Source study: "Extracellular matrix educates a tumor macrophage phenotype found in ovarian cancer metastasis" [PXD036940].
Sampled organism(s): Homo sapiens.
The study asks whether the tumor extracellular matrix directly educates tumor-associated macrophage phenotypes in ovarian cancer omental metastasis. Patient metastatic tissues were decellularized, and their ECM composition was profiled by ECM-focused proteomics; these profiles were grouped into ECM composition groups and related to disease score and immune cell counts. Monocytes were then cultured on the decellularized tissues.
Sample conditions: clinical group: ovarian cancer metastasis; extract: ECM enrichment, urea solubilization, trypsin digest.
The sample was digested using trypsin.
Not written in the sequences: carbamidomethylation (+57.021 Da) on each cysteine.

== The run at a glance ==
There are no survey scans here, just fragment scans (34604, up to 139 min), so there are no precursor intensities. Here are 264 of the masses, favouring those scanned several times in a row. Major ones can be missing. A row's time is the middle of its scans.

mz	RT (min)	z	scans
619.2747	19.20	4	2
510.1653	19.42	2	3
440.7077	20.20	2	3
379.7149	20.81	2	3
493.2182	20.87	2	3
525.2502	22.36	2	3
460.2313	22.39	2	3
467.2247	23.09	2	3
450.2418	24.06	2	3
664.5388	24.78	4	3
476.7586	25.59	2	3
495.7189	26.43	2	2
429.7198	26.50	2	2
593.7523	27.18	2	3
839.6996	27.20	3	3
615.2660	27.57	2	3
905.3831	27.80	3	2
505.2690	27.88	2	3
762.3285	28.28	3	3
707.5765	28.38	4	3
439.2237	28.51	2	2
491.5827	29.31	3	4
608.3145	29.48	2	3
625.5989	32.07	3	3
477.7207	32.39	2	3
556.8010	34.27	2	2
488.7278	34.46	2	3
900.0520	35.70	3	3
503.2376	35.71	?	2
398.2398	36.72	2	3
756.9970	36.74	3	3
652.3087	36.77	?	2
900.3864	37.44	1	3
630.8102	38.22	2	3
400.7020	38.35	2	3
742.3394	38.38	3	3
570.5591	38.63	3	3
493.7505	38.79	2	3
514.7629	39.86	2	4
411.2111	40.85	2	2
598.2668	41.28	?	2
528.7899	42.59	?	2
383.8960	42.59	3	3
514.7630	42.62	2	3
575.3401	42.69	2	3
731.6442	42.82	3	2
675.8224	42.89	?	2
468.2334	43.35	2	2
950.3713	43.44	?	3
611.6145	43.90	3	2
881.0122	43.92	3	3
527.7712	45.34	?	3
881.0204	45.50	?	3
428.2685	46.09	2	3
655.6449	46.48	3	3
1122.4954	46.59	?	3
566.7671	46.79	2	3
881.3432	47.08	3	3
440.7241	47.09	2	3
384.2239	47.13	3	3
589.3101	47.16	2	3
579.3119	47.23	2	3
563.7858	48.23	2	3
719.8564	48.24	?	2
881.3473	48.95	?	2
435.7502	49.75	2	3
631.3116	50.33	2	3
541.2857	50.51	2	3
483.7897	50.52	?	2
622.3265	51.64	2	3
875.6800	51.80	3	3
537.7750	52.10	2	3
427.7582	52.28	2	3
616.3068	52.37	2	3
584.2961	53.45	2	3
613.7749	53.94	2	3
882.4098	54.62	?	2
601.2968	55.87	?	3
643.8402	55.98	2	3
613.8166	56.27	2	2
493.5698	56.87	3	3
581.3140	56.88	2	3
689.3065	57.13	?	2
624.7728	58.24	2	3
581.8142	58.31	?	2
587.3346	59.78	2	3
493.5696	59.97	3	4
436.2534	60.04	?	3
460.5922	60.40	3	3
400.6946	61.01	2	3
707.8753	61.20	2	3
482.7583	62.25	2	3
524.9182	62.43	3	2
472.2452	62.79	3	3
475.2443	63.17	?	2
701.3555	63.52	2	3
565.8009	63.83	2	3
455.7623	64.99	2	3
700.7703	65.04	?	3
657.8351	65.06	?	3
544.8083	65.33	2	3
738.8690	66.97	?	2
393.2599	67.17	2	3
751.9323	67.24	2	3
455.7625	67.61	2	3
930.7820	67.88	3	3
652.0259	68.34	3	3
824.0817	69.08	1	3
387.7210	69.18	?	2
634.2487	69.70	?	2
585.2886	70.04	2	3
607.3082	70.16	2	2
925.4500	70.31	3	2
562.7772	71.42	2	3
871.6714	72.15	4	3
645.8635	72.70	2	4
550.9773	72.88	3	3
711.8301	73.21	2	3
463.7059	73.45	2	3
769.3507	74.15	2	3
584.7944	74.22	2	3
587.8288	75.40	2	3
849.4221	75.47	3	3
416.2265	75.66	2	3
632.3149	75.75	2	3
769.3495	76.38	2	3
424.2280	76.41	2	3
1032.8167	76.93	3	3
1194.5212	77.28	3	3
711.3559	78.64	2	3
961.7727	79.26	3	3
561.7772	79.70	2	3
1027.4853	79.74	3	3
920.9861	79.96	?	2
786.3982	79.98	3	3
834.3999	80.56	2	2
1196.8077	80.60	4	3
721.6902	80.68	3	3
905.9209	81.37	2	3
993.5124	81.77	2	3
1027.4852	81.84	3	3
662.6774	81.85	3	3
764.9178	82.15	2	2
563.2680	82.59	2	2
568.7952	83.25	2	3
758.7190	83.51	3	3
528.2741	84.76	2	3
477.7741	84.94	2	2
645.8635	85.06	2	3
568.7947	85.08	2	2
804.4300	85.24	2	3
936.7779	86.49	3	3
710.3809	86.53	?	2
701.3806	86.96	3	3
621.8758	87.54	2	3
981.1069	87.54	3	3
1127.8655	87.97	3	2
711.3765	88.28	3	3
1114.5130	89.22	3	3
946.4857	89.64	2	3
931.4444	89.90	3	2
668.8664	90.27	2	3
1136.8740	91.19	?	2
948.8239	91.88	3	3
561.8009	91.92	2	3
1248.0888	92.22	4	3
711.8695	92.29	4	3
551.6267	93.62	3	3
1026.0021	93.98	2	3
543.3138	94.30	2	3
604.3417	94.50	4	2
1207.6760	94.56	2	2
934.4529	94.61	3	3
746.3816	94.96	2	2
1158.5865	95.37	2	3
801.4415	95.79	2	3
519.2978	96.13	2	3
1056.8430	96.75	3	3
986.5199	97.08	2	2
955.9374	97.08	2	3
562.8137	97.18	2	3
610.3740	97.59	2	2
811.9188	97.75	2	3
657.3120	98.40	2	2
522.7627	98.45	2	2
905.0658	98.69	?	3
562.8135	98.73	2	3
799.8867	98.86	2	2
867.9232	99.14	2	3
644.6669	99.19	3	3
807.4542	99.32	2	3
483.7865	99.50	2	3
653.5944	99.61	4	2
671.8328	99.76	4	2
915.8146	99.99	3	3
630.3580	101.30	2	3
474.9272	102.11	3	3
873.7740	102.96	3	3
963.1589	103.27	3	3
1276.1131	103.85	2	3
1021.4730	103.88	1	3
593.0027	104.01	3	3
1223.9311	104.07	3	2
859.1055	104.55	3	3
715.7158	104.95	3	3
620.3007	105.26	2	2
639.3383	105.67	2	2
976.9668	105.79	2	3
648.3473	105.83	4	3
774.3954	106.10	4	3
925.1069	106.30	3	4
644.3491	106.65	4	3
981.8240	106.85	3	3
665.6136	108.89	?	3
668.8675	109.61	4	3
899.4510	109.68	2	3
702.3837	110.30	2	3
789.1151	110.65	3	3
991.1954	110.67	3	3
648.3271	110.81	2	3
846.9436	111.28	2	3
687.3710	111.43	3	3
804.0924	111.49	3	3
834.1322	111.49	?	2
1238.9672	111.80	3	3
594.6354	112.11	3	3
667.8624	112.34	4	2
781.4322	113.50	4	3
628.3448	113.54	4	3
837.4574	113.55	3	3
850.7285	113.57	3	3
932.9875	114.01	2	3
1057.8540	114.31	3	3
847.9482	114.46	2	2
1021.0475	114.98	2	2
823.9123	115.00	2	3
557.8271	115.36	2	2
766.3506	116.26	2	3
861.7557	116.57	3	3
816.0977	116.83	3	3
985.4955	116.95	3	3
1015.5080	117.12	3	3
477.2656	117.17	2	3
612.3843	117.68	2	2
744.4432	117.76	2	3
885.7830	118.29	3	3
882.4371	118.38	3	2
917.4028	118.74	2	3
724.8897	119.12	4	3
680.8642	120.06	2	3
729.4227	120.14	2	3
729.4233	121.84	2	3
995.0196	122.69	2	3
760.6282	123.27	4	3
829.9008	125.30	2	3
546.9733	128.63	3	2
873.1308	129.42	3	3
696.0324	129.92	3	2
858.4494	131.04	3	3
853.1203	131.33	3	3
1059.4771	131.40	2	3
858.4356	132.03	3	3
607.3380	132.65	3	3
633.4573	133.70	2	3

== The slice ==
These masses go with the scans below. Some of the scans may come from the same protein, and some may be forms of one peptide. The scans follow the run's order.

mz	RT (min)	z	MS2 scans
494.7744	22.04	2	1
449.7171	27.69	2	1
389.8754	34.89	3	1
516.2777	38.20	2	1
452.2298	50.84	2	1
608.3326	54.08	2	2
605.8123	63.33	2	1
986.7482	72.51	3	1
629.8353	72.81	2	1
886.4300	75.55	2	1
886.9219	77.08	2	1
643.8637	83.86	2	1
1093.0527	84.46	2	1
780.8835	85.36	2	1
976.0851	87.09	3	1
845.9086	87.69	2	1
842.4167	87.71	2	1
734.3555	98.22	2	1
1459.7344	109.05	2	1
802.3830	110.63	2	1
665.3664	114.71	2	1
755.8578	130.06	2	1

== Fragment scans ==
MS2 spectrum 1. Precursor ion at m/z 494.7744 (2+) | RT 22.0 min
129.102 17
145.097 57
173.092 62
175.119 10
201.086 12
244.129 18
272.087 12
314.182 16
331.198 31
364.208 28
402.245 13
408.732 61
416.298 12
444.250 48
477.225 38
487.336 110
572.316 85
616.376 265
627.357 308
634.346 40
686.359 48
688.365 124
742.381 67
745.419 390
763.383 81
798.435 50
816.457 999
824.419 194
Fragment annotation: y3 416.298, y4 487.336, y5 616.376, y6 745.419, y7 816.457, y7 2+ 408.732, y8 2+ 444.250, b2 173.092, b3 244.129, y1-H2O 129.102, y6-H2O 2+ 364.208, b8-H2O 824.419, a2 145.097, int. AE 201.086
Possible peptides:
  TAAEEALRK (99%)
From: Laminin subunit gamma-1 (LAMC1, P11047)

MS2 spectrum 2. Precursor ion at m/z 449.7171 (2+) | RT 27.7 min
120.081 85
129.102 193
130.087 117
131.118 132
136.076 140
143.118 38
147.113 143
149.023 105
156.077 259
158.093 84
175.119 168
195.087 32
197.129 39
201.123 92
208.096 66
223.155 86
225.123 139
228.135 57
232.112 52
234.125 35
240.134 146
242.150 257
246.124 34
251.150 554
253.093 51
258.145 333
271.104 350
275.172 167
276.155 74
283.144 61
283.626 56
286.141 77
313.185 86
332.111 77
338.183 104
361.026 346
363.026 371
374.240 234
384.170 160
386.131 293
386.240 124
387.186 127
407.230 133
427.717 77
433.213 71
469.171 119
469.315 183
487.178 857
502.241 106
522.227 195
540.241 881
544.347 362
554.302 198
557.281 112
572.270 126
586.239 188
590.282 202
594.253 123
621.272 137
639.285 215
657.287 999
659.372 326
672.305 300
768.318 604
Fragment annotation: y1 156.077, y2 271.104, y3 386.131, y4 487.178, y6 657.287, b2 242.150, b3 313.185, y2-H2O 253.093, y4-H2O 469.171, y7-NH3 768.318, y7-H2O 2+ 384.170, b2-NH3 225.123, int. TDD 332.111, int. AVTD 387.186
Possible peptides:
  LQAVTDDH (99%)
From: Flavin reductase (NADPH) (BLVRB, P30043)

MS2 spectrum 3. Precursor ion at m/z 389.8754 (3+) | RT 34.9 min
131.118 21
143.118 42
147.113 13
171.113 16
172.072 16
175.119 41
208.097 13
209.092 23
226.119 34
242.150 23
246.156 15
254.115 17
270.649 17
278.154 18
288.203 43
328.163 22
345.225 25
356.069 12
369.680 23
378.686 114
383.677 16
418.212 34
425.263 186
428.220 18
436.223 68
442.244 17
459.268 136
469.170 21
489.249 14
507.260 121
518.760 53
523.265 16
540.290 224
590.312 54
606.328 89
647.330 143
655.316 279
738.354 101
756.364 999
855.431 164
Compared with scan 2, the neutral mass is about 269.18 Da heavier. Shared peaks include scan 2's b2. Moved by the same mass: that scan's y1 to 425.263 (y3 here), y2 to 540.290 (y4 here), y3 to 655.316 (y5 here), y4 to 756.364 (y6 here).
Fragment annotation: y1 175.119, y2 288.203, y3 425.263, y4 540.290, y4 2+ 270.649, y5 655.316, y5 2+ 328.163, y6 756.364, y6 2+ 378.686, y7 855.431, y7 2+ 428.220, b2 242.150, y4-NH3 523.265, y6-H2O 738.354, y6-H2O 2+ 369.680, y9-H2O 2+ 518.760, int. AV-CO 143.118, int. AV 171.113, int. TDDH 469.170
Possible peptides:
  LQAVTDDHIR (99%)
From: Flavin reductase (NADPH) (BLVRB, P30043)

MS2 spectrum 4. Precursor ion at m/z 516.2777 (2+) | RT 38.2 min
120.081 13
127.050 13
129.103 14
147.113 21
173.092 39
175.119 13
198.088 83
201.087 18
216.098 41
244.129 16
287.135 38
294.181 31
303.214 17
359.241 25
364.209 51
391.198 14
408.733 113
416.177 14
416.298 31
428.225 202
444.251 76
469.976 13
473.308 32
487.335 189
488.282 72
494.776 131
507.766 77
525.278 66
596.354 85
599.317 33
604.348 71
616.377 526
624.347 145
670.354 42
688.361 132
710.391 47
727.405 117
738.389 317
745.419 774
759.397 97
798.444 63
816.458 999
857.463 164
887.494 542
Relative to scan 1, the neutral mass is about 43.01 Da heavier. The peaks in common include that scan's y3, y4, y5, y6, y7, y7 2+ and y8 2+. Shifted by that mass: scan 1's b2 to 216.098, b3 to 287.135.
Fragment annotation: y1 147.113, y2 303.214, y3 416.298, y4 487.335, y5 616.377, y6 745.419, y7 816.458, y7 2+ 408.733, y8 887.494, y8 2+ 444.251, b2 216.098, b3 287.135, b4 416.177, y1-H2O 129.103, y6-H2O 727.405, y6-H2O 2+ 364.209, y7-H2O 798.444, b2-H2O 198.088, prec-NH3 2+ 507.766, int. AE-CO 173.092, int. AE 201.087
Possible peptides:
  (+43.01)-TAAEEALRK (85%)
From: Laminin subunit gamma-1 (LAMC1, P11047)

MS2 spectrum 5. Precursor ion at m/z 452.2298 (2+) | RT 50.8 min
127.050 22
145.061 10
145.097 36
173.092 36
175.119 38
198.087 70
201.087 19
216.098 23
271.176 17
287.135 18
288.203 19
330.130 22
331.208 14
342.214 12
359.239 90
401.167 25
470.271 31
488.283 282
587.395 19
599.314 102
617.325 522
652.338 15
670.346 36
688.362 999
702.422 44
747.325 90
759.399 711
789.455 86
Compared with scan 4, this peptide measures about 128.10 Da lighter. The peaks in common include that scan's b2 and b3. Shifted by that mass: that scan's y2 to 175.119 (y1 here), y3 to 288.203 (y2 here), y4 to 359.239 (y3 here), y5 to 488.283 (y4 here), y6 to 617.325 (y5 here).
Fragment annotation: y1 175.119, y2 288.203, y3 359.239, y4 488.283, y5 617.325, y6 688.362, y7 759.399, b1 145.061, b2 216.098, b3 287.135, y2-NH3 271.176, y3-NH3 342.214, y4-H2O 470.271, y5-H2O 599.314, y6-H2O 670.346, b2-H2O 198.087, int. AE-CO 173.092, int. AE 201.087, int. AEE 330.130, int. AAEE 401.167
Possible peptides:
  (+43.01)-TAAEEALR (90%)
From: Laminin subunit gamma-1 (LAMC1, P11047)

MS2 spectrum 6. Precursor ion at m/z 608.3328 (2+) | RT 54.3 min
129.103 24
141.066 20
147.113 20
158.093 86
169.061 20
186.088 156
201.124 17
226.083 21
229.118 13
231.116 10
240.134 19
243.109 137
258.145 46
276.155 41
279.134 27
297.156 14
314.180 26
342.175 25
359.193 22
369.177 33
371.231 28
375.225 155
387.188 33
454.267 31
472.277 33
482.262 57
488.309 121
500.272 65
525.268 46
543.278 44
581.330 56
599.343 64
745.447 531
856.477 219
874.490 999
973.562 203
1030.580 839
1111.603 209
Fragment annotation: y1 147.113, y2 276.155, y3 375.225, y4 488.309, y7 745.447, y8 874.490, y9 973.562, y10 1030.580, b2 186.088, b3 243.109, b4 342.175, y1-H2O 129.103, y2-H2O 258.145, y8-H2O 856.477, b2-NH3 169.061, b3-NH3 226.083, a2 158.093, a4 314.180, int. SL 201.124, int. VE 229.118, int. GSLI 371.231, int. EGSL 387.188
Possible peptides:
  NAGVEGSLIVEK (99%)
From: 60 kDa heat shock protein, mitochondrial (HSPD1, P10809)

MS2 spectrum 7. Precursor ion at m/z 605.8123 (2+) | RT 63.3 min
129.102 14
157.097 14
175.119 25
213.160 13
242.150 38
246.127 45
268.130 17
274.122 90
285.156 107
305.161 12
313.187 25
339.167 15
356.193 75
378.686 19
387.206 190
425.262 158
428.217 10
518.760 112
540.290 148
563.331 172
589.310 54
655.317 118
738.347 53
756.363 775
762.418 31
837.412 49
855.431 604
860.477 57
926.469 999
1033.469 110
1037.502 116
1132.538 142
Relative to scan 3, this peptide measures about 43.01 Da heavier. Recurring here: that scan's y1, y3, y4, y5, y6, y6 2+, y7 and y7 2+. Moved by the same mass: that scan's b2 to 285.156.
Fragment annotation: y1 175.119, y3 425.262, y4 540.290, y5 655.317, y6 756.363, y6 2+ 378.686, y7 855.431, y7 2+ 428.217, y8 926.469, b1 157.097, b2 285.156, b3 356.193, b9 2+ 518.760, y6-H2O 738.347, y9-NH3 1037.502, b2-NH3 268.130, b3-NH3 339.167, a1 129.102
Possible peptides:
  (+43.01)-LQAVTDDHIR (90%)
From: Flavin reductase (NADPH) (BLVRB, P30043)

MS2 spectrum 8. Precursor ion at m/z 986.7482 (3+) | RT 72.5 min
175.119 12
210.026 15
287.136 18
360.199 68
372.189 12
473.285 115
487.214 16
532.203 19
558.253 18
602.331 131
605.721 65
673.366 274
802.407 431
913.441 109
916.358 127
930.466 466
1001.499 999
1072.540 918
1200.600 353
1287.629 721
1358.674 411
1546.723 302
Fragment annotation: y1 175.119, y3 360.199, y4 473.285, y5 602.331, y6 673.366, y7 802.407, y8 930.466, y9 1001.499, y10 1072.540, y11 1200.600, y12 1287.629, y13 1358.674, y15 1546.723, b3 372.189, b4 487.214, b5 558.253, b8 916.358, b9 2+ 532.203, b10 2+ 605.721, y8-NH3 913.441, int. ASQ 287.136
Possible peptides:
  KQDDADQDM(+15.99)M(+15.99)MAGMASQAAQEAEINAR (80%)
  KQDDADQDM(+15.99)MM(+15.99)AGMASQAAQEAEINAR (10%)
The fragments leave the site open.
From: Laminin subunit gamma-1 (LAMC1, P11047)

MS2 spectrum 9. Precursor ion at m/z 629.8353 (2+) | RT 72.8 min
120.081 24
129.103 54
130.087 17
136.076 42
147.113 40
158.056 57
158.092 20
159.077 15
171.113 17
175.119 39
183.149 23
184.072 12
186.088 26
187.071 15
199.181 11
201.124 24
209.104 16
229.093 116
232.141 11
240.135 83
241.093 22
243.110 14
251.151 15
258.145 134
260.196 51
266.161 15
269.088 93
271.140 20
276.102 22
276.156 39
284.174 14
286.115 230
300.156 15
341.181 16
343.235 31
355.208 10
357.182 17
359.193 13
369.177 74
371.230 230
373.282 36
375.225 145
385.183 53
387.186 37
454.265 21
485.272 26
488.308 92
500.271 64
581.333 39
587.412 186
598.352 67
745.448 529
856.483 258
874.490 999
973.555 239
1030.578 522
Relative to scan 6, this peptide measures about 43.00 Da heavier. Recurring here: scan 6's y1, y2, y3, y4, y7, y8, y9 and y10. Moved by the same mass: scan 6's b2 to 229.093, b3 to 286.115, b4 to 385.183.
Fragment annotation: y1 147.113, y2 276.156, y3 375.225, y4 488.308, y7 745.448, y8 874.490, y9 973.555, y10 1030.578, b1 158.056, b2 229.093, b3 286.115, b4 385.183, y1-H2O 129.103, y1-NH3 130.087, y2-H2O 258.145, y8-H2O 856.483, b3-NH3 269.088, int. EG-CO 159.077, int. EG 187.071, int. SL 201.124, int. GSLI 371.230, int. EGSL 387.186
Possible peptides:
  (+43.01)-NAGVEGSLIVEK (90%)
From: 60 kDa heat shock protein, mitochondrial (HSPD1, P10809)

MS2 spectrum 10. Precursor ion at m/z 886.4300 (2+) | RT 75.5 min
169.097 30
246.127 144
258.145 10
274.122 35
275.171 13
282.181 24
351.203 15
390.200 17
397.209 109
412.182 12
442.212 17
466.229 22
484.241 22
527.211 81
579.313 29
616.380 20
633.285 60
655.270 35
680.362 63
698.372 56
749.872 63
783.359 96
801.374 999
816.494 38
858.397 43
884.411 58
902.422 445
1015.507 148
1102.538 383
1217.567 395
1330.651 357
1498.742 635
Fragment annotation: y2 275.171, y3 390.200, y5 633.285, y7 801.374, y8 902.422, y9 1015.507, y10 1102.538, y11 1217.567, y12 1330.651, y14 1498.742, y14 2+ 749.872, b2 274.122, b4 442.212, y2-NH3 258.145, y7-H2O 783.359, y8-H2O 884.411, a2 246.127, int. PA 169.097, int. IPA 282.181, int. PALD 397.209, int. PANE 412.182, int. PALDS 484.241, int. PANED 527.211, int. PANEDQ 655.270
Possible peptides:
  CIPALDSLTPANEDQK (99%)
From: 60 kDa heat shock protein, mitochondrial (HSPD1, P10809)

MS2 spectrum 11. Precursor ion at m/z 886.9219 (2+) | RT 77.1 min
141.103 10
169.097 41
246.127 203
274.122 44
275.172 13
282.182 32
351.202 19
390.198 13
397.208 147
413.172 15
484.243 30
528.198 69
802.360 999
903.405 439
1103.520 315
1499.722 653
Against scan 10, this peptide measures about 0.98 Da heavier. Shared peaks include scan 10's b2, y2 and y3. Shifted by that mass: that scan's y7 to 802.360, y8 to 903.405, y10 to 1103.520, y14 to 1499.722.
Fragment annotation: y2 275.172, y3 390.198, y7 802.360, y8 903.405, y10 1103.520, y14 1499.722, b2 274.122, a2 246.127, int. PA-CO 141.103, int. PA 169.097, int. IPA 282.182, int. PALD 397.208, int. PALDS 484.243
Possible peptides:
  CIPALDSLTPAN(+0.98)EDQK (85%)
From: 60 kDa heat shock protein, mitochondrial (HSPD1, P10809)

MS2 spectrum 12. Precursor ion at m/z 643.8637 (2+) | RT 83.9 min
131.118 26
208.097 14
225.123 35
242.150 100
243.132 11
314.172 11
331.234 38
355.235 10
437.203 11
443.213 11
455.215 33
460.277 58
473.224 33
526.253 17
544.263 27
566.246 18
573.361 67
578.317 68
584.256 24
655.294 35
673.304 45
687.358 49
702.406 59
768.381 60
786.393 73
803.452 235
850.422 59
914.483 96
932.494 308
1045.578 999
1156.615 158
Fragment annotation: y3 331.234, y4 460.277, y5 573.361, y6 702.406, y7 803.452, y8 932.494, y9 1045.578, b2 242.150, b3 355.235, y8-H2O 914.483, y10-NH3 1156.615, y10-H2O 2+ 578.317, b2-NH3 225.123, int. LE 243.132, int. IEA 314.172, int. EIEA 443.213, int. LETE 473.224
Possible peptides:
  LQLETEIEALK (99%)
From: Keratin, type I cytoskeletal 18 (KRT18, P05783) (or a close relative)

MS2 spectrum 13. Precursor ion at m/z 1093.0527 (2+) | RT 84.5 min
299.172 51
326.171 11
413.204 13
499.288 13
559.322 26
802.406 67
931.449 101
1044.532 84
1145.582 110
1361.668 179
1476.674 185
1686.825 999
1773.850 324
Fragment annotation: y5 559.322, y7 802.406, y8 931.449, y9 1044.532, y10 1145.582, y12 1361.668, y13 1476.674, y15 1686.825, y16 1773.850, b3 299.172, b5 499.288, int. PLD 326.171, int. SPLD 413.204
Possible peptides:
  VAQLSPLDSETLENEANNIK (99%)
From: Laminin subunit gamma-1 (LAMC1, P11047)

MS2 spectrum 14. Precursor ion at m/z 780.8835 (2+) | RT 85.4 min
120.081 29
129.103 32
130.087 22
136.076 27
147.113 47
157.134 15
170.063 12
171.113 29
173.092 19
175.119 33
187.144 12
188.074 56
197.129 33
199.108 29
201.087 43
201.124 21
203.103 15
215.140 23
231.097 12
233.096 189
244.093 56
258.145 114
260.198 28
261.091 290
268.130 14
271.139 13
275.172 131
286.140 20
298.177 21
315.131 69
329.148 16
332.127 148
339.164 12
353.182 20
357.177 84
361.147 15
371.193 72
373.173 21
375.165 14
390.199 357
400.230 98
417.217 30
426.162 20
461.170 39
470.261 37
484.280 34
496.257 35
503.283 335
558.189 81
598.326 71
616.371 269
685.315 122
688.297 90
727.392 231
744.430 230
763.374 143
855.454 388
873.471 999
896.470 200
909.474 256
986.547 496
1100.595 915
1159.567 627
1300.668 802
Fragment annotation: y1 147.113, y2 275.172, y3 390.199, y4 503.283, y5 616.371, y6 744.430, y7 873.471, y8 986.547, y9 1100.595, y11 1300.668, b2 261.091, b3 332.127, b4 461.170, b6 688.297, y1-H2O 129.103, y1-NH3 130.087, y2-NH3 258.145, y3-NH3 373.173, y6-NH3 727.392, y7-H2O 855.454, b5-NH3 558.189, a2 233.096, int. EA-CO 173.092, int. EA 201.087, int. EN 244.093, int. AEN 315.131, int. ENL-H2O 339.164, int. LEQ-H2O 353.182, int. ENL 357.177, int. LEQ 371.193, int. QLID 470.261, int. LEQL 484.280
Possible peptides:
  MEAENLEQLIDQK (99%)
From: Laminin subunit gamma-1 (LAMC1, P11047)

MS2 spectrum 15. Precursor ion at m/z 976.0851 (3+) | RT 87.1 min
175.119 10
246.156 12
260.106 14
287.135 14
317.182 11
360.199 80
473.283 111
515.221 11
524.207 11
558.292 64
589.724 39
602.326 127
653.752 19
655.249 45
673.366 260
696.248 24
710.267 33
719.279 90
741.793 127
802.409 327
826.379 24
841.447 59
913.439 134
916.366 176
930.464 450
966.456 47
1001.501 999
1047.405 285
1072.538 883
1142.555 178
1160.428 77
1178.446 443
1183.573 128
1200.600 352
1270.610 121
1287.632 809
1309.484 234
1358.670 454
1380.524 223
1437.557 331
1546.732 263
Fragment annotation: y1 175.119, y2 246.156, y3 360.199, y4 473.283, y5 602.326, y6 673.366, y7 802.409, y8 930.464, y9 1001.501, y10 1072.538, y11 1200.600, y12 1287.632, y13 1358.670, y15 1546.732, b8 916.366, b9 1047.405, b9 2+ 524.207, b10 1178.446, b10 2+ 589.724, b11 1309.484, b11 2+ 655.249, b12 1380.524, b13 1437.557, b13 2+ 719.279, y8-NH3 913.439, y11-NH3 1183.573, y12-NH3 1270.610, b10-H2O 1160.428, b13-H2O 2+ 710.267, int. MAG 260.106, int. ASQ 287.135
Possible peptides:
  KQDDADQDMMMAGMASQAAQEAEINAR (99%)
From: Laminin subunit gamma-1 (LAMC1, P11047)

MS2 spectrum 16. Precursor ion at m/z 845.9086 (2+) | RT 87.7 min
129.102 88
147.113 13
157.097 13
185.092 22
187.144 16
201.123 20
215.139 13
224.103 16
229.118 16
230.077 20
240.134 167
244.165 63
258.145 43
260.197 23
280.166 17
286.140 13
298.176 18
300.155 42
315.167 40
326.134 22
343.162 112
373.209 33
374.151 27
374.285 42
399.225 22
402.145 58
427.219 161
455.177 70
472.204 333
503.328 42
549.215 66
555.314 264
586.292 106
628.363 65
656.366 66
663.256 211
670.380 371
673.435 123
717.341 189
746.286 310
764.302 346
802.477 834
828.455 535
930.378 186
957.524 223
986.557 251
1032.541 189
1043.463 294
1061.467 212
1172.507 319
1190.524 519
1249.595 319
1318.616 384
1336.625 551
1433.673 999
Fragment annotation: y2 244.165, y3 373.209, y6 670.380, y9 1032.541, y11 1249.595, y12 1336.625, y13 1433.673, y13 2+ 717.341, b2 258.145, b12 1318.616, y5-H2O 555.314, b2-H2O 240.134, int. LPS-H2O 280.166, int. TPS 286.140, int. LPS 298.176, int. TPSI 399.225, int. PSGC 402.145, int. PSIE 427.219, int. PSGCF 549.215, int. PSGCFN 663.256
Possible peptides:
  (+43.01)-TLPSGCFNTPSIEKP (75%)
From: Laminin subunit gamma-1 (LAMC1, P11047), if the peptide is right

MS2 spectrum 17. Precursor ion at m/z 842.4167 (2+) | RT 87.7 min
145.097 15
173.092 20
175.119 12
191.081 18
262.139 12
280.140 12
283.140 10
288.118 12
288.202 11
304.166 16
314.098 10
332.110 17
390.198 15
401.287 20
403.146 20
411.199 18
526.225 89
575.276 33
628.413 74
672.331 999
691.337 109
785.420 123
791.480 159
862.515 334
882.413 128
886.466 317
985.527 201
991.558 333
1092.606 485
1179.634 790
Fragment annotation: y1 175.119, y2 288.202, y3 401.287, y5 628.413, y6 791.480, y7 862.515, y8 991.558, y9 1092.606, y10 1179.634, b2 173.092, b3 288.118, b4 403.146, a2 145.097, int. N(+0.98)DT-H2O 314.098, int. N(+0.98)DT 332.110
Possible peptides:
  TAN(+0.98)DTSTEAYNLLLR at M+1 (90%)
From: Laminin subunit gamma-1 (LAMC1, P11047)

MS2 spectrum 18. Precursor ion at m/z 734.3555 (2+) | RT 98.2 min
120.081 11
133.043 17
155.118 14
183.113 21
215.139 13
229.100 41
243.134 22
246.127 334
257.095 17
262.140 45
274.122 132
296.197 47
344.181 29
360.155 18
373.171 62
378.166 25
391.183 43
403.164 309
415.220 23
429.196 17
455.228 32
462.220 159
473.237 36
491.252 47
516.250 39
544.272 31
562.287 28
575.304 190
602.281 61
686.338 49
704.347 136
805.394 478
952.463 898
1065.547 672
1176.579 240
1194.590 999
Fragment annotation: y2 262.140, y3 391.183, y4 462.220, y5 575.304, y6 704.347, y7 805.394, y8 952.463, y9 1065.547, y10 1194.590, b2 274.122, b3 403.164, b4 516.250, y3-H2O 373.171, y6-H2O 686.338, y10-H2O 1176.579, a1 133.043, a2 246.127, int. LE-CO 215.139, int. LE 243.134, int. TEL 344.181, int. FTE-H2O 360.155, int. FTE 378.166, int. TELA 415.220, int. LAED 429.196, int. ELFT 491.252, immonium F 120.081
Possible peptides:
  CLELFTELAEDK (99%)
From: Heat shock protein HSP 90-alpha (HSP90AA1, P07900)

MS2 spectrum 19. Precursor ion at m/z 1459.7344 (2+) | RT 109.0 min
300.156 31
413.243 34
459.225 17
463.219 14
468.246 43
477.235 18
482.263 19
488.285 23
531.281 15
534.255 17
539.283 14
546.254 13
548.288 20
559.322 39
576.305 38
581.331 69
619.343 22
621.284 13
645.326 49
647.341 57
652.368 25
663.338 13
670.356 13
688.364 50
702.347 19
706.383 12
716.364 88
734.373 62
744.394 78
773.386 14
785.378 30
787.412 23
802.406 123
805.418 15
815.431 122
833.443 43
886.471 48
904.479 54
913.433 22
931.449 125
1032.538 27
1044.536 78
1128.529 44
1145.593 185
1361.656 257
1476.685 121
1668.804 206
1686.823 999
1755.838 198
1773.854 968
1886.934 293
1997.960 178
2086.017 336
Compared with scan 13, this peptide measures about 733.36 Da heavier. The peaks in common include scan 13's y5, y7, y8, y9, y12, y13, y15 and y16. Shifted by that mass: scan 13's b3 to 1032.538 (b10 here).
Fragment annotation: y4 488.285, y5 559.322, y6 688.364, y7 802.406, y8 931.449, y9 1044.536, y12 1361.656, y13 1476.685, y15 1686.823, y16 1773.854, y17 1886.934, y19 2086.017, b3 300.156, b4 413.243, b5 576.305, b6 647.341, b7 734.373, b8 833.443, b9 904.479, b10 1032.538, y6-H2O 670.356, y7-NH3 785.378, y8-H2O 913.433, y15-H2O 1668.804, y16-H2O 1755.838, y18-NH3 1997.960, b7-H2O 716.364, b8-H2O 815.431, b9-H2O 886.471, a6 619.343, a7 706.383, int. EIYA 477.235
Possible peptides:
  AVEIYASVAQLSPLDSETLENEANNIK (99%)
From: Laminin subunit gamma-1 (LAMC1, P11047)

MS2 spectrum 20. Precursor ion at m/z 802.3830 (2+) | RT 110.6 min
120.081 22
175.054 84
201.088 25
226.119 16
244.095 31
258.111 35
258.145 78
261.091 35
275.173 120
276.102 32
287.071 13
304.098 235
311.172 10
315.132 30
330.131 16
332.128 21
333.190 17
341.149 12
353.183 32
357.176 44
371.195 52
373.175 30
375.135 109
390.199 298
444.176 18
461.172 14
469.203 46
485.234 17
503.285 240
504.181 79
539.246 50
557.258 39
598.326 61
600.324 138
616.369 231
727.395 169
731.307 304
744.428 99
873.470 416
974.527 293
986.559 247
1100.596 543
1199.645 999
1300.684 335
Relative to scan 14, this peptide measures about 43.00 Da heavier. Recurring here: scan 14's y3, y4, y5, y6, y7, y8, y9 and y11. Shifted by that mass: scan 14's b2 to 304.098, b3 to 375.135, b4 to 504.181, b6 to 731.307.
Fragment annotation: y2 275.173, y3 390.199, y4 503.285, y5 616.369, y6 744.428, y7 873.470, y8 986.559, y9 1100.596, y11 1300.684, b1 175.054, b2 304.098, b3 375.135, b4 504.181, b6 731.307, y2-NH3 258.145, y3-NH3 373.175, y6-NH3 727.395, a2 276.102, int. EA 201.088, int. EN 244.095, int. EQ 258.111, int. AEN 315.132, int. EAE 330.131, int. LEQ-H2O 353.183, int. ENL 357.176, int. LEQ 371.195, int. EAEN 444.176
Possible peptides:
  (+43.01)-MEAENLEQLIDQK (90%)
From: Laminin subunit gamma-1 (LAMC1, P11047)

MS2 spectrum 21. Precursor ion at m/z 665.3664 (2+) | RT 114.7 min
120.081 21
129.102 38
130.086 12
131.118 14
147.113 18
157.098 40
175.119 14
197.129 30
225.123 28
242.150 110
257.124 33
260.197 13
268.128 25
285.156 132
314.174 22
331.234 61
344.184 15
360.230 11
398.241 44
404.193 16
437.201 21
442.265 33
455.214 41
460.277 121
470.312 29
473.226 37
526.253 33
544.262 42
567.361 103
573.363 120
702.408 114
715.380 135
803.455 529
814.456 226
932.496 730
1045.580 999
Relative to scan 12, the neutral mass is about 43.01 Da heavier. Shared peaks include that scan's y3, y4, y5, y6, y7, y8 and y9. Moved by the same mass: that scan's b2 to 285.156, b3 to 398.241.
Fragment annotation: y1 147.113, y2 260.197, y3 331.234, y4 460.277, y5 573.363, y6 702.408, y7 803.455, y8 932.496, y9 1045.580, b1 157.098, b2 285.156, b3 398.241, y1-NH3 130.086, y4-H2O 442.265, b2-NH3 268.128, a1 129.102, int. QL 242.150, int. IEA 314.174, int. LET 344.184, int. LETE 473.226
Possible peptides:
  (+43.01)-LQLETEIEALK (85%)
From: Keratin, type I cytoskeletal 18 (KRT18, P05783) (or a close relative)

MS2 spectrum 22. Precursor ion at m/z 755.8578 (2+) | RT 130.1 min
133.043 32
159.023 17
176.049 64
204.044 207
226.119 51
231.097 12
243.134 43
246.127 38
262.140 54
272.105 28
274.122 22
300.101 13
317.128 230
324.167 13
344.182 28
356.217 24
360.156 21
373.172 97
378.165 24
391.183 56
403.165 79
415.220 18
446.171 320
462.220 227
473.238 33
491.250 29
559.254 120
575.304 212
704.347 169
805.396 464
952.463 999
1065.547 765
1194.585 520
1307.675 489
Compared with scan 18, this peptide measures about 43.00 Da heavier. The peaks in common include scan 18's y3, y4, y5, y6, y7, y8, y9 and y10. Shifted by that mass: that scan's b2 to 317.128, b3 to 446.171, b4 to 559.254.
Fragment annotation: y2 262.140, y3 391.183, y4 462.220, y5 575.304, y6 704.347, y7 805.396, y8 952.463, y9 1065.547, y10 1194.585, y11 1307.675, b1 204.044, b2 317.128, b3 446.171, b4 559.254, y3-H2O 373.172, a1 176.049, int. TE 231.097, int. LE 243.134, int. TEL 344.182, int. LEL 356.217, int. FTE-H2O 360.156, int. FTE 378.165, int. TELA 415.220, int. ELFT 491.250, immonium C(cam) 133.043
Possible peptides:
  (+43.01)-CLELFTELAEDK (90%)
From: Heat shock protein HSP 90-alpha (HSP90AA1, P07900)

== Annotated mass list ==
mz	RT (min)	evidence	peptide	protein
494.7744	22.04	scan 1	TAAEEALRK	LAMC1
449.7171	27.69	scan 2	LQAVTDDH	BLVRB
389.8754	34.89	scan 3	LQAVTDDHIR	BLVRB
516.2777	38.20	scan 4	(+43.01)-TAAEEALRK	LAMC1
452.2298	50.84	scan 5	(+43.01)-TAAEEALR	LAMC1
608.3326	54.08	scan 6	NAGVEGSLIVEK	HSPD1
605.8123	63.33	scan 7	(+43.01)-LQAVTDDHIR	BLVRB
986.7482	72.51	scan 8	KQDDADQDM(+15.99)M(+15.99)MAGMASQAAQEAEINAR (site uncertain)	LAMC1
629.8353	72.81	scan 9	(+43.01)-NAGVEGSLIVEK	HSPD1
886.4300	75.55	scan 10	CIPALDSLTPANEDQK	HSPD1
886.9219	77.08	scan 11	CIPALDSLTPAN(+0.98)EDQK	HSPD1
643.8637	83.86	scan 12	LQLETEIEALK	KRT18 (or a close relative)
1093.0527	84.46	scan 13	VAQLSPLDSETLENEANNIK	LAMC1
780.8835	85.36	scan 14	MEAENLEQLIDQK	LAMC1
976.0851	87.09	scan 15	KQDDADQDMMMAGMASQAAQEAEINAR	LAMC1
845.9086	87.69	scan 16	(+43.01)-TLPSGCFNTPSIEKP (uncertain)	LAMC1, if the peptide is right
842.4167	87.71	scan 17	TAN(+0.98)DTSTEAYNLLLR at M+1	LAMC1
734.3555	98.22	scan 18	CLELFTELAEDK	HSP90AA1
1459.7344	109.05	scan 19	AVEIYASVAQLSPLDSETLENEANNIK	LAMC1
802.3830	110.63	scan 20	(+43.01)-MEAENLEQLIDQK	LAMC1
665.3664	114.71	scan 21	(+43.01)-LQLETEIEALK	KRT18 (or a close relative)
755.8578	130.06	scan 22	(+43.01)-CLELFTELAEDK	HSP90AA1

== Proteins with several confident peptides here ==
- Scans 1, 4, 5, 8, 13, 14, 15, 17, 19 and 20: 7 peptides of Laminin subunit gamma-1 (LAMC1, P11047). These scans cover residues 1203-1217, 1264-1303, 1382-1390 and 1478-1504 of its 1609 residues. Scan 16 may belong here too.
- Scans 2, 3 and 7: 2 peptides of Flavin reductase (NADPH) (BLVRB, P30043). These scans cover residues 125-134 of its 206 residues.
- Scans 6, 9, 10 and 11: 2 peptides of 60 kDa heat shock protein, mitochondrial (HSPD1, P10809). These scans cover residues 447-462 and 482-493 of its 573 residues.